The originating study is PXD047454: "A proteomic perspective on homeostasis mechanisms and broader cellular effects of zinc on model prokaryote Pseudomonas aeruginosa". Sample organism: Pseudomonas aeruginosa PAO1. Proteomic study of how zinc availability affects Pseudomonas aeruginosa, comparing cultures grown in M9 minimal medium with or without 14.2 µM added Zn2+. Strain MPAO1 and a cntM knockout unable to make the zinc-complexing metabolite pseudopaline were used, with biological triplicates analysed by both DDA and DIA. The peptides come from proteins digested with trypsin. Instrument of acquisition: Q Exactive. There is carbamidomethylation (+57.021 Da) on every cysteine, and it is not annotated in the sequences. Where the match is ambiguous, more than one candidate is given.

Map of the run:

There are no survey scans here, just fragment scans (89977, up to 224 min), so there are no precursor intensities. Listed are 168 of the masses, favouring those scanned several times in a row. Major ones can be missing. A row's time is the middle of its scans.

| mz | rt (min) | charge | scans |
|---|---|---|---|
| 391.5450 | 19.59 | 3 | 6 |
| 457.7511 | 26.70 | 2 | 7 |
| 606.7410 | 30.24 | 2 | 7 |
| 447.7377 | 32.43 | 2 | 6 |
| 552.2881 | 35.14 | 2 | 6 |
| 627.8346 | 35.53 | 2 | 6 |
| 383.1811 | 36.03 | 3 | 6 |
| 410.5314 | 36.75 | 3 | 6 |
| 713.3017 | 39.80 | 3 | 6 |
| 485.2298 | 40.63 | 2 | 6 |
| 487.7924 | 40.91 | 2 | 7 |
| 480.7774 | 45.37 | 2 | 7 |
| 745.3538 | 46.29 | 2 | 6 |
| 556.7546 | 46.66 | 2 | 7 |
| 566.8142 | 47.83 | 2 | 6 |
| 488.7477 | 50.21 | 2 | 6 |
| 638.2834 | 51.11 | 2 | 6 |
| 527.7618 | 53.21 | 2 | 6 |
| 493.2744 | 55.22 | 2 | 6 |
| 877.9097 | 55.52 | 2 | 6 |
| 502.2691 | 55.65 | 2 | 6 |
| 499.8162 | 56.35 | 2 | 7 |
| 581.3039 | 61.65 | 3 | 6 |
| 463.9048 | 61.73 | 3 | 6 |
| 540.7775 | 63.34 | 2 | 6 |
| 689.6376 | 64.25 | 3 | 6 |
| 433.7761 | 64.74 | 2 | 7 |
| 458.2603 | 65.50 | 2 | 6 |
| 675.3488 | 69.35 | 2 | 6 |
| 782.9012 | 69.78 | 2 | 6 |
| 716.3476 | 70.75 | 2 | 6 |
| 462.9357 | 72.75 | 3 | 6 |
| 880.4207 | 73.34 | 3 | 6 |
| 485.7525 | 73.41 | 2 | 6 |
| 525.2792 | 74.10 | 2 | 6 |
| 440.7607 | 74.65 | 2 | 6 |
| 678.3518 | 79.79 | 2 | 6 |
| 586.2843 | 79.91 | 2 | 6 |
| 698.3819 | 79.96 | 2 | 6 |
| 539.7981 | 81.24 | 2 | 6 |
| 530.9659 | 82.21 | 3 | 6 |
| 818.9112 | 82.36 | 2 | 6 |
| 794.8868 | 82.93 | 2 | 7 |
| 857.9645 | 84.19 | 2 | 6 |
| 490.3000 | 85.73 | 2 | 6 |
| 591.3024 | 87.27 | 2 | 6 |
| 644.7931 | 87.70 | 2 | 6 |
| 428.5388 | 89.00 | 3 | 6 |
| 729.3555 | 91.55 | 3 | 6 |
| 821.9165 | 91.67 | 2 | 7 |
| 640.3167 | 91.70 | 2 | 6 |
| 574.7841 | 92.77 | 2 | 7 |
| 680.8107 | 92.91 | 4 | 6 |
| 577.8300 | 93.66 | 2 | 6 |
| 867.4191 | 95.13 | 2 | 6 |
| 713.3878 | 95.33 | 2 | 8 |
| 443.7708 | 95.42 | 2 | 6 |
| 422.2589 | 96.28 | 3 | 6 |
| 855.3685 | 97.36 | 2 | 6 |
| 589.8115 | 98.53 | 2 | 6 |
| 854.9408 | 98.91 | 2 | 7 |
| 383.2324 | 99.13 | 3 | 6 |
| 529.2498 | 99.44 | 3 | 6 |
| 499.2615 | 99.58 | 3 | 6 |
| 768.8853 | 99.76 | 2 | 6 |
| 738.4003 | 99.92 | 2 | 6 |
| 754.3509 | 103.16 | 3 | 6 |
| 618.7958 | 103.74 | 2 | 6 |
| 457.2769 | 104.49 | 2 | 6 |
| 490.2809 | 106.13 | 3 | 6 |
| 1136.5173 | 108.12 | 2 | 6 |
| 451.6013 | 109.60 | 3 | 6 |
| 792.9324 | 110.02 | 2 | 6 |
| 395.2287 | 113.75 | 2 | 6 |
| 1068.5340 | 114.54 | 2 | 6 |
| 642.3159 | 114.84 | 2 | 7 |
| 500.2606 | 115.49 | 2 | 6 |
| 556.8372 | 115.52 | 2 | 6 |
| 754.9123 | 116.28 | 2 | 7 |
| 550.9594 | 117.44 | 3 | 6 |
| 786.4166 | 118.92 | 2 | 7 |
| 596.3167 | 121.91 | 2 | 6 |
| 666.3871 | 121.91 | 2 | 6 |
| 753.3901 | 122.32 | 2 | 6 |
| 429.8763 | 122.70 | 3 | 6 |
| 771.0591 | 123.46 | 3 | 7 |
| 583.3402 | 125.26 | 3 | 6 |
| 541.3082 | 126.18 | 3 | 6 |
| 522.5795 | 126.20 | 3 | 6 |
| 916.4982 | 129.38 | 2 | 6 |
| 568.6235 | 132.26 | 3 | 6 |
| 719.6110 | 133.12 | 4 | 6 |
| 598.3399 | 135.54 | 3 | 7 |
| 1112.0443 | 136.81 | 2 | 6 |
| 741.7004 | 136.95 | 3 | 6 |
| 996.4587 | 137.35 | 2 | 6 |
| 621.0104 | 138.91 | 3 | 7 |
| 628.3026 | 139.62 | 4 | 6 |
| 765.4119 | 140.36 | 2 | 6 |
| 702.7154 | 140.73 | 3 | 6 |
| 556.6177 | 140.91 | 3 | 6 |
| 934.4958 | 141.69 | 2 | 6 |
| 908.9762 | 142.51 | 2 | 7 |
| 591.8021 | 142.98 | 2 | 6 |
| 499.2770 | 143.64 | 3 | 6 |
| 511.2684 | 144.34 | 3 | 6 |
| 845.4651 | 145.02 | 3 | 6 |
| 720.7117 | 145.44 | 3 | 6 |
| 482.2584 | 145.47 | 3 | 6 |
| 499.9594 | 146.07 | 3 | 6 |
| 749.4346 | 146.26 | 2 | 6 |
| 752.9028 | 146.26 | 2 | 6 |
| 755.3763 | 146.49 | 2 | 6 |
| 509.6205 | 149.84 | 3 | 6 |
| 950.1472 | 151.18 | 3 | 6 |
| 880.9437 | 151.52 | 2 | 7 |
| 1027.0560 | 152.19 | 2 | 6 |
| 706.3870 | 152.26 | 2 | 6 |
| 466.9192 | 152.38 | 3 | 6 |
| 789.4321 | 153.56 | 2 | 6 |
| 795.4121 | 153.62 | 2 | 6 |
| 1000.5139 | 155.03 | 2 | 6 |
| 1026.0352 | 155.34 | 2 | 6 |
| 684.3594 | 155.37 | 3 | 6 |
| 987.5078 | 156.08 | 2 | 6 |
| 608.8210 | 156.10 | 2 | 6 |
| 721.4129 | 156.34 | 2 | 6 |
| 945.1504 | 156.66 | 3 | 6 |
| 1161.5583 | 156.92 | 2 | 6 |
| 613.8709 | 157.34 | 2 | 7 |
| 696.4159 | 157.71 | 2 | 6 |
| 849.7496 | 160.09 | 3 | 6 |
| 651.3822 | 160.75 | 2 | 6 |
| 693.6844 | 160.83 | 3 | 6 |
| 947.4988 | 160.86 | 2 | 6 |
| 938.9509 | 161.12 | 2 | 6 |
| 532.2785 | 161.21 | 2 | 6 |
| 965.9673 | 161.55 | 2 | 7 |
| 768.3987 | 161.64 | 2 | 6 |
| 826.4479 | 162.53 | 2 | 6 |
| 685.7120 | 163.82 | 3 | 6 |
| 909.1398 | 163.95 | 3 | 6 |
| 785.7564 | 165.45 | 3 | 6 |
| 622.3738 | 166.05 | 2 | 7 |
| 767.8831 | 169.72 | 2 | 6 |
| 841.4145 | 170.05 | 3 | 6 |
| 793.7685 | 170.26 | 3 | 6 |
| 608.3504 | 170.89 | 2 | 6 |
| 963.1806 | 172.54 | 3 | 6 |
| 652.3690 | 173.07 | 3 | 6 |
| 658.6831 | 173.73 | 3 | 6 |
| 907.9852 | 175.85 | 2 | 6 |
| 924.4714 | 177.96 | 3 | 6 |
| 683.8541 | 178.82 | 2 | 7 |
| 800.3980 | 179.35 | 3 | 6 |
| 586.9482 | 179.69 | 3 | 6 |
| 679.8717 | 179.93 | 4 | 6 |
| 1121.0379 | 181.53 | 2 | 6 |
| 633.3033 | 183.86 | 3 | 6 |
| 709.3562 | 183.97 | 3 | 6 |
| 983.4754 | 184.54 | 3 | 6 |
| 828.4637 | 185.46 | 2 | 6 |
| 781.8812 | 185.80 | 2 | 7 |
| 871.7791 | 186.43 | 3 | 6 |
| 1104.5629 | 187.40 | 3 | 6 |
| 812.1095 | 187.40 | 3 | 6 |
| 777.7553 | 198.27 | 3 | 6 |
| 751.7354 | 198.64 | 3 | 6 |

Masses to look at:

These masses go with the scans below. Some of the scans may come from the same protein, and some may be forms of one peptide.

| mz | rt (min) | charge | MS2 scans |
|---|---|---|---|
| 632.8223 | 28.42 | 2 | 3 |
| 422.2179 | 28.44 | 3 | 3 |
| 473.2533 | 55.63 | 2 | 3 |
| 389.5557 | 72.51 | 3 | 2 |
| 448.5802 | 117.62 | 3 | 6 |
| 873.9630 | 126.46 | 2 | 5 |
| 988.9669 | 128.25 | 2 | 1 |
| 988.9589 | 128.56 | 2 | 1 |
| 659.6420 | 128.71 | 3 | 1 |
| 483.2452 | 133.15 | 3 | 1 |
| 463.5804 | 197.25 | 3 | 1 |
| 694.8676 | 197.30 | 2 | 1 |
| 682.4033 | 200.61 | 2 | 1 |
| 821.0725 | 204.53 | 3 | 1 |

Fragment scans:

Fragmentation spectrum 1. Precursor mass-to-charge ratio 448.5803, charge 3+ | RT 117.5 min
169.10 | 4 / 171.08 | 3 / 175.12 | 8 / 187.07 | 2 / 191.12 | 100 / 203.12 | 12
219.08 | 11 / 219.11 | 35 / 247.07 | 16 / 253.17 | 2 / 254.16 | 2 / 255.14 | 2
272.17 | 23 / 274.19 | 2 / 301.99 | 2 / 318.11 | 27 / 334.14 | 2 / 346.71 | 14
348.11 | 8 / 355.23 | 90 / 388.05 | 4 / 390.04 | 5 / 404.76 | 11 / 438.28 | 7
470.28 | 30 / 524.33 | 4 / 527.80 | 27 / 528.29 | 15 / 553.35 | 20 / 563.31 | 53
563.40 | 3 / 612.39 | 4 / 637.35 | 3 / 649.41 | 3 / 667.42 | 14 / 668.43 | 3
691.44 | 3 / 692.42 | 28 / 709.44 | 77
Sequence: AFADMVPAIRPR
Confidence: near certain, 99%
Assignments: 169.10 (internal PA); 175.12 (y1); 187.07 (internal AD); 191.12 (a2); 219.08 (internal DM-CO); 219.11 (b2); 247.07 (internal DM); 254.16 (y2-H2O); 255.14 (y2-NH3); 272.17 (y2); 318.11 (internal ADM); 334.14 (internal FAD); 346.71 (y6-NH3 2+); 355.23 (y6 2+); 404.76 (y7 2+); 438.28 (internal PAIR); 470.28 (y8 2+); 524.33 (y4-NH3); 527.80 (y9 2+); 563.31 (y10 2+); 612.39 (y5); 692.42 (y6-NH3); 709.44 (y6)

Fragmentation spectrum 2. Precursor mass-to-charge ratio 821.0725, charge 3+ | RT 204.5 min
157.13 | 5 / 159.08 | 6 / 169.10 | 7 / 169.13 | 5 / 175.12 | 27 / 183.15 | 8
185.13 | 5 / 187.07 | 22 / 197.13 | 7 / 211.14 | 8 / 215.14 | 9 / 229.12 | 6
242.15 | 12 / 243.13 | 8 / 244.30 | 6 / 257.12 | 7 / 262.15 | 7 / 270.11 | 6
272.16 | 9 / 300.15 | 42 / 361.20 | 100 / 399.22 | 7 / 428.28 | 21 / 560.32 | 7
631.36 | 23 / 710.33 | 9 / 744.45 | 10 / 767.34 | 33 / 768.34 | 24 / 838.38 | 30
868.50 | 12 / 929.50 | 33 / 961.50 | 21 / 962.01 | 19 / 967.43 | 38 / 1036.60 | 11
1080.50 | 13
Sequence: DAIVDGLQQIQAEIEAGSFDWR
Confidence: very likely, 90%
Assignments: 157.13 (internal AI-CO); 159.08 (a2); 175.12 (y1); 185.13 (internal AI); 187.07 (b2); 215.14 (internal EI-CO); 242.15 (internal LQ); 243.13 (internal EI); 257.12 (internal QQ); 272.16 (a3); 300.15 (b3); 361.20 (y2); 399.22 (b4); 710.33 (y5); 767.34 (y6); 838.38 (y7); 967.43 (y8); 1080.50 (y9)

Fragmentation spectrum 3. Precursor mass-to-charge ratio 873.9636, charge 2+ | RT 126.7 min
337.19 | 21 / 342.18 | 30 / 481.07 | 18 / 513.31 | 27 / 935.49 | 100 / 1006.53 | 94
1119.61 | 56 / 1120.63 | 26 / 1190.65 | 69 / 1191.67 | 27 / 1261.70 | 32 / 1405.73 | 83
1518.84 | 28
Sequence: MPLGSAALAGTTYPIQR
Confidence: near certain, 99%
Assignments: 342.18 (b3); 513.31 (y4); 935.49 (y8); 1006.53 (y9); 1119.61 (y10); 1190.65 (y11); 1261.70 (y12); 1405.73 (y14); 1518.84 (y15)

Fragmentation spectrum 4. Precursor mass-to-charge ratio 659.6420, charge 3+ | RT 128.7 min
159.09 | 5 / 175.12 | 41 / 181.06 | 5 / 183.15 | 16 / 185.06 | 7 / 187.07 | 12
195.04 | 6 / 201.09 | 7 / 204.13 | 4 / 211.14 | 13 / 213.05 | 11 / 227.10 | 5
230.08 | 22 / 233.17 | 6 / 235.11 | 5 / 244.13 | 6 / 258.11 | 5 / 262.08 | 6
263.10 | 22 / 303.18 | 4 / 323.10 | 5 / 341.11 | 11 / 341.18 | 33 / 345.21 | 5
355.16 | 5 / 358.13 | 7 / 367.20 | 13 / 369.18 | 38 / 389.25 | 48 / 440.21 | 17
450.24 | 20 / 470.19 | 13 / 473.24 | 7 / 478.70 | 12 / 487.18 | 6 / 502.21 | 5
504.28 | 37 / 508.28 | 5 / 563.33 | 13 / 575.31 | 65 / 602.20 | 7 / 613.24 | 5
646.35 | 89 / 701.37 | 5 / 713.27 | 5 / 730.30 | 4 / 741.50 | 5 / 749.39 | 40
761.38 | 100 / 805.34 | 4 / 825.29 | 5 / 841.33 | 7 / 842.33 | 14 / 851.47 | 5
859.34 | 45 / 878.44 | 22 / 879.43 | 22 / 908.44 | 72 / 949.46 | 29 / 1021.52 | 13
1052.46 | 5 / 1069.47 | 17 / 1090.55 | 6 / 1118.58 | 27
Sequence: DNQEDKEPLFDAADTLR
Confidence: near certain, 99%
Assignments: 175.12 (y1); 183.15 (internal PL-CO); 187.07 (internal DA); 211.14 (internal PL); 213.05 (b2-NH3); 227.10 (internal EP); 230.08 (b2); 235.11 (internal FD-CO); 244.13 (y4-NH3 2+); 258.11 (internal QE); 263.10 (internal FD); 341.11 (b3-NH3); 358.13 (b3); 389.25 (y3); 470.19 (b8-NH3 2+); 473.24 (internal PLFD); 478.70 (b8 2+); 487.18 (b4); 502.21 (internal EDKE); 504.28 (y4); 575.31 (y5); 602.20 (b5); 646.35 (y6); 713.27 (b6-NH3); 730.30 (b6); 761.38 (y7); 841.33 (b7-H2O); 859.34 (b7); 908.44 (y8); 1021.52 (y9); 1069.47 (b9); 1118.58 (y10)

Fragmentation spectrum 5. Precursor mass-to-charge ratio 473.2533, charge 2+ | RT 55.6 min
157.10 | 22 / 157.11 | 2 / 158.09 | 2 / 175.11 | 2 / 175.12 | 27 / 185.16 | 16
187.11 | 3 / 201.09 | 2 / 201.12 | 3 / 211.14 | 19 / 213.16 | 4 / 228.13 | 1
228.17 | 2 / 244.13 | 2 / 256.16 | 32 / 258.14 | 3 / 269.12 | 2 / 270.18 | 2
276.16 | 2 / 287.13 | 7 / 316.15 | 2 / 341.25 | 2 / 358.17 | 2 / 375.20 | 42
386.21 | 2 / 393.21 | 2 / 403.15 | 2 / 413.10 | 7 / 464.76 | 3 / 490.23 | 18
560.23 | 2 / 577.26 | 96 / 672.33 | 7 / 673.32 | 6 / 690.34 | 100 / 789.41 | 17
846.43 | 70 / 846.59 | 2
Sequence: VGVLSDAER
Confidence: near certain, 99%
Assignments: 157.10 (b2); 157.11 (y1-H2O); 158.09 (y1-NH3); 175.12 (y1); 185.16 (internal VL-CO); 201.09 (internal AE); 201.12 (internal LS); 213.16 (internal VL); 228.17 (a3); 256.16 (b3); 270.18 (internal GVL); 287.13 (y2-NH3); 316.15 (internal LSD); 358.17 (y3-NH3); 375.20 (y3); 386.21 (y7-H2O 2+); 403.15 (internal SDAE); 490.23 (y4); 560.23 (y5-NH3); 577.26 (y5); 672.33 (y6-H2O); 673.32 (y6-NH3); 690.34 (y6); 789.41 (y7); 846.43 (y8)

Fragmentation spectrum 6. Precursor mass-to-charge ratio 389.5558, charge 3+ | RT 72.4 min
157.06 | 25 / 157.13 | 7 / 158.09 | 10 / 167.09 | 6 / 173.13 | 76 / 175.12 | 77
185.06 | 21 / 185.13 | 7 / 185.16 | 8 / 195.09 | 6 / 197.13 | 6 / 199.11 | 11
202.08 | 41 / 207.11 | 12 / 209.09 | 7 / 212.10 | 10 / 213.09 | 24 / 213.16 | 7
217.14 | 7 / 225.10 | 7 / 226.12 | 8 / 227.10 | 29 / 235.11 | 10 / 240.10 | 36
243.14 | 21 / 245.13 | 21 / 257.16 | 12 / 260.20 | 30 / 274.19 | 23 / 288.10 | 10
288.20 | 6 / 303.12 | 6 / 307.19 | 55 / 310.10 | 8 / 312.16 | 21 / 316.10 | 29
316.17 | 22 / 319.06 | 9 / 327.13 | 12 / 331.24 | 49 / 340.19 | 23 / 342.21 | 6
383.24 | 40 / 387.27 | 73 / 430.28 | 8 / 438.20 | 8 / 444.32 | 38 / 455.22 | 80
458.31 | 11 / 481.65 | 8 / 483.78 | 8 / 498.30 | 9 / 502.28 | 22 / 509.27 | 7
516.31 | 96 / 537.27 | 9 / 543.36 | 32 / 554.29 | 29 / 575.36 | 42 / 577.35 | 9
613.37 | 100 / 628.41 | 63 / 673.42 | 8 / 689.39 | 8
Sequence: KNPDVPELVR
Confidence: near certain, 99%
Assignments: 158.09 (y1-NH3); 175.12 (y1); 226.12 (b2-NH3); 243.14 (b2); 257.16 (y2-NH3); 274.19 (y2); 307.19 (y5 2+); 312.16 (internal PDV); 327.13 (internal NPD); 340.19 (internal PEL); 387.27 (y3); 438.20 (b4-NH3); 455.22 (b4); 498.30 (y4-H2O); 516.31 (y4); 537.27 (b5-NH3); 554.29 (b5); 613.37 (y5)

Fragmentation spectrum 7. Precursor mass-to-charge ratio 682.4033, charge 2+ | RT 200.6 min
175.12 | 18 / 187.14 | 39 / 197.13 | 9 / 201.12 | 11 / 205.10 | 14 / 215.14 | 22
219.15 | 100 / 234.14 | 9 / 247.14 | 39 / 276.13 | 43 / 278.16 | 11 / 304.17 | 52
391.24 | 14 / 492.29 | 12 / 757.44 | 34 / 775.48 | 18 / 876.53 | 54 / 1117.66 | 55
Sequence: VFGALTGLLTLMK
Confidence: near certain, 99%
Assignments: 187.14 (internal LT-CO); 197.13 (internal LT-H2O); 205.10 (internal FG); 215.14 (internal LT); 219.15 (a2); 247.14 (b2); 276.13 (internal FGA); 278.16 (y2); 304.17 (b3); 391.24 (y3); 492.29 (y4); 775.48 (y7); 876.53 (y8); 1117.66 (y11)

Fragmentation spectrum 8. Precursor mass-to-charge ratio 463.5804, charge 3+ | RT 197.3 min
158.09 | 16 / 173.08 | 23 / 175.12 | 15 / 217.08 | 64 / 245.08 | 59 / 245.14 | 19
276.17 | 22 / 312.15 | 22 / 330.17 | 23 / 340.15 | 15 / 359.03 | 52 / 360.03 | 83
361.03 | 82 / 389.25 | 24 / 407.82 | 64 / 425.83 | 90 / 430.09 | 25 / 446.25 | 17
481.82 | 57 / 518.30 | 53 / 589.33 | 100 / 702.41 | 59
Sequence: DEIDTILAEITR
Confidence: near certain, 99%
Assignments: 158.09 (y1-NH3); 175.12 (y1); 217.08 (a2); 245.08 (b2); 276.17 (y2); 330.17 (a3); 340.15 (b3-H2O); 389.25 (y3); 518.30 (y4); 589.33 (y5); 702.41 (y6)

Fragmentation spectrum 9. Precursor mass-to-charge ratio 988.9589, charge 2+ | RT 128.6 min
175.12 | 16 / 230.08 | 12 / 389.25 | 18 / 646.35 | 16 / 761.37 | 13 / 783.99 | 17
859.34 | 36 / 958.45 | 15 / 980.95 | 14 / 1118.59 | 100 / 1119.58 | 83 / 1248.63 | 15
The same neutral mass as scan 4, in a different charge state and at about the same time. Shared peaks include scan 4's b2, b7, y1, y3, y6, y7 and y10.
Sequence: DNQEDKEPLFDAADTLR
Confidence: very likely, 90%
Assignments: 175.12 (y1); 230.08 (b2); 389.25 (y3); 646.35 (y6); 761.37 (y7); 859.34 (b7); 1118.59 (y10)

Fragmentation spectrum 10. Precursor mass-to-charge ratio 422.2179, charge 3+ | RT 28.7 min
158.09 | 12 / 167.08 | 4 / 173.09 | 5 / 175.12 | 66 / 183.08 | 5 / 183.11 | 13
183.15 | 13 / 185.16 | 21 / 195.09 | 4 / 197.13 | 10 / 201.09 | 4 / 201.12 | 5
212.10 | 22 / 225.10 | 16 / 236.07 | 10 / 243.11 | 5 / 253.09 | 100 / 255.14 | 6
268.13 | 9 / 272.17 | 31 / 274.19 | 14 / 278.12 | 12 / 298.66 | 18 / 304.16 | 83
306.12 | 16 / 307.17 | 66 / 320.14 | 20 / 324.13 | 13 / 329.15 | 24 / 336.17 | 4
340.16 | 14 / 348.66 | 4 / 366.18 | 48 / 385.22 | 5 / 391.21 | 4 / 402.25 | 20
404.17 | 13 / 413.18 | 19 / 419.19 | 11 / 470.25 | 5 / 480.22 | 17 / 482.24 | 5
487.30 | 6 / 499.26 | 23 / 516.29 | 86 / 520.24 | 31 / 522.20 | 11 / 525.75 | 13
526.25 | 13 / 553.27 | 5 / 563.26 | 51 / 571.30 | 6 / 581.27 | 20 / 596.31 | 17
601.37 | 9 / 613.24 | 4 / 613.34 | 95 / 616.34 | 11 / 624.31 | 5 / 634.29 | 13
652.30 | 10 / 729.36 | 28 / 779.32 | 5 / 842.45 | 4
Sequence: DHIGGTAPNQVR
Confidence: near certain, 99%
Assignments: 158.09 (y1-NH3); 173.09 (internal TA); 175.12 (y1); 212.10 (b4 2+); 225.10 (a2); 243.11 (internal NQ); 253.09 (b2); 274.19 (y2); 298.66 (y5-NH3 2+); 307.17 (y5 2+); 340.16 (internal PNQ); 366.18 (b3); 385.22 (y3-NH3); 402.25 (y3); 480.22 (b5); 499.26 (y4-NH3); 516.29 (y4); 553.27 (a6); 563.26 (b6-H2O); 581.27 (b6); 596.31 (y5-NH3); 613.34 (y5); 624.31 (a7); 634.29 (b7-H2O); 652.30 (b7); 842.45 (y8)

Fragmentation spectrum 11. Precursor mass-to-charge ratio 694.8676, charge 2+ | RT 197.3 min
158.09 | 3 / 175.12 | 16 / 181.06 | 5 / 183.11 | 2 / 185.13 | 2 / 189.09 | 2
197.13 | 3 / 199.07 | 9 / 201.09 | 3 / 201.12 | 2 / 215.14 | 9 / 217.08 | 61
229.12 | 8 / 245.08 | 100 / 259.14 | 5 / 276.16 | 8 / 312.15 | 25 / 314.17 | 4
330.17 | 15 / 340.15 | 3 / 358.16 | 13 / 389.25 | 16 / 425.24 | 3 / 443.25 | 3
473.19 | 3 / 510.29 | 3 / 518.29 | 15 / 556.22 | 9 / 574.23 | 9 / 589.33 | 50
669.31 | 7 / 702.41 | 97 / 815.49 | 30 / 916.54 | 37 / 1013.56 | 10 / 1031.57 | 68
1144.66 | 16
Same neutral mass as scan 8, at another charge and at about the same time. The peaks in common include scan 8's b2, y1, y2, y3, y4, y5 and y6.
Sequence: DEIDTILAEITR
Confidence: near certain, 99%
Assignments: 158.09 (y1-NH3); 175.12 (y1); 185.13 (internal LA); 197.13 (internal TI-H2O); 201.09 (internal AE); 201.12 (internal ID-CO); 215.14 (internal TI); 217.08 (a2); 229.12 (internal ID); 245.08 (b2); 259.14 (y2-NH3); 276.16 (y2); 314.17 (internal LAE); 330.17 (a3); 340.15 (b3-H2O); 358.16 (b3); 389.25 (y3); 443.25 (internal IDTI); 473.19 (b4); 518.29 (y4); 556.22 (b5-H2O); 574.23 (b5); 589.33 (y5); 669.31 (b6-H2O); 702.41 (y6); 815.49 (y7); 916.54 (y8); 1013.56 (y9-H2O); 1031.57 (y9); 1144.66 (y10)

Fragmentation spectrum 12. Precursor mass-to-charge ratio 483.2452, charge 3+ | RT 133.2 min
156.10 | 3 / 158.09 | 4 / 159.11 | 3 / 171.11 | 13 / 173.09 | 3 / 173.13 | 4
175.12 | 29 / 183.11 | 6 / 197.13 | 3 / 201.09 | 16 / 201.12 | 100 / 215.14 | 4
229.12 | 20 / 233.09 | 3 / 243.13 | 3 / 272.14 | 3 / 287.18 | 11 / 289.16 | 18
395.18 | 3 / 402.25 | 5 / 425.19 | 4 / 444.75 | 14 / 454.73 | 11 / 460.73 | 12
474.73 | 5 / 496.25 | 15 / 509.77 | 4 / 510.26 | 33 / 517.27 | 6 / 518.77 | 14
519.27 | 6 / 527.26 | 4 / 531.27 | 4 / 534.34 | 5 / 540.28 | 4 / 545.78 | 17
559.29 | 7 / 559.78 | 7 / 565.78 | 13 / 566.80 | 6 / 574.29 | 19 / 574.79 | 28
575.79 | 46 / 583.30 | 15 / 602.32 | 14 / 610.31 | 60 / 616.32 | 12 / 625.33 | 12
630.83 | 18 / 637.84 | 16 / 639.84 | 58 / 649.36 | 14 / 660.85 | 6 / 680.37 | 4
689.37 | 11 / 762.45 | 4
Sequence: DLAEMSLDELRR
Confidence: near certain, 99%
Assignments: 158.09 (y1-NH3); 173.09 (internal AE-CO); 175.12 (y1); 201.09 (internal AE); 201.12 (a2); 215.14 (internal EL-CO); 229.12 (b2); 243.13 (internal EL); 287.18 (y4 2+); 444.75 (y7 2+); 510.26 (y8 2+); 565.78 (y9-H2O 2+); 574.79 (y9 2+); 610.31 (y10 2+)

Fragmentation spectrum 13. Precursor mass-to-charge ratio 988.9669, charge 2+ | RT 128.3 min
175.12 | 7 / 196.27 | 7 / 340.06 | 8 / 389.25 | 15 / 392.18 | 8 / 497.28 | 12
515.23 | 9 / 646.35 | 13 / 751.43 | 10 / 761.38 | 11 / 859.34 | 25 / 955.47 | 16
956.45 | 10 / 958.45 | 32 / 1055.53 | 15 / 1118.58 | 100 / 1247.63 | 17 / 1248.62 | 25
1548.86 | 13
Same neutral mass as scan 4, in a different charge state and at about the same time. The peaks in common include that scan's b7, y1, y3, y6, y7 and y10.
Sequence: DNQEDKEPLFDAADTLR
Confidence: very likely, 90%
Assignments: 175.12 (y1); 389.25 (y3); 646.35 (y6); 761.38 (y7); 859.34 (b7); 1118.58 (y10); 1247.63 (y11); 1248.62 (y11 iso1)

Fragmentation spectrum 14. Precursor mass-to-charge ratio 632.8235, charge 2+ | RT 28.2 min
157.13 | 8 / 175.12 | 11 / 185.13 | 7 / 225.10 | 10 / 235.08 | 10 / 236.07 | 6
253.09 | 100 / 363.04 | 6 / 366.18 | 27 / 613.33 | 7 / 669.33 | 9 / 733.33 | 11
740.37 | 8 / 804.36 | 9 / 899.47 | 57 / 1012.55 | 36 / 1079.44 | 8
The same neutral mass as scan 10, at another charge. The peaks in common include scan 10's b2, b3 and y1.
Sequence: DHIGGTAPNQVR
Confidence: very likely, 90%
Assignments: 175.12 (y1); 225.10 (a2); 235.08 (b2-H2O); 253.09 (b2); 366.18 (b3); 899.47 (y9); 1012.55 (y10)

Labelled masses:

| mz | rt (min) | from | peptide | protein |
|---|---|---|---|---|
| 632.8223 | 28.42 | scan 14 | DHIGGTAPNQVR | argH |
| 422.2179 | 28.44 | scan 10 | DHIGGTAPNQVR | argH |
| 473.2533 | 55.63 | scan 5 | VGVLSDAER | argH |
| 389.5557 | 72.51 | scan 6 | KNPDVPELVR | argH |
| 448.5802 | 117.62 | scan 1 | AFADMVPAIRPR | argH |
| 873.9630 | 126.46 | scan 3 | MPLGSAALAGTTYPIQR | argH |
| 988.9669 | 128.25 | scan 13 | DNQEDKEPLFDAADTLR | argH |
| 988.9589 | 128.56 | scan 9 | DNQEDKEPLFDAADTLR | argH |
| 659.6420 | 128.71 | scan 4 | DNQEDKEPLFDAADTLR | argH |
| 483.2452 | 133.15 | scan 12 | DLAEMSLDELRR | argH |
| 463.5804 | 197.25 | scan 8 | DEIDTILAEITR | argH |
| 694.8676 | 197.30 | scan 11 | DEIDTILAEITR | argH |
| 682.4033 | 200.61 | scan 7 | VFGALTGLLTLMK | argH |
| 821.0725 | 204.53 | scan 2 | DAIVDGLQQIQAEIEAGSFDWR | argH |

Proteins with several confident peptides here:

- Scans 1, 2, 3, 4, 5, 6, 7, 8, 9, 10, 11, 12, 13 and 14: 10 peptides of Argininosuccinate lyase (argH, P50987). These scans cover residues 53-83, 128-139, 198-214, 289-298, 304-316, 325-341, 346-357, 406-417 and 440-451 of its 464 residues.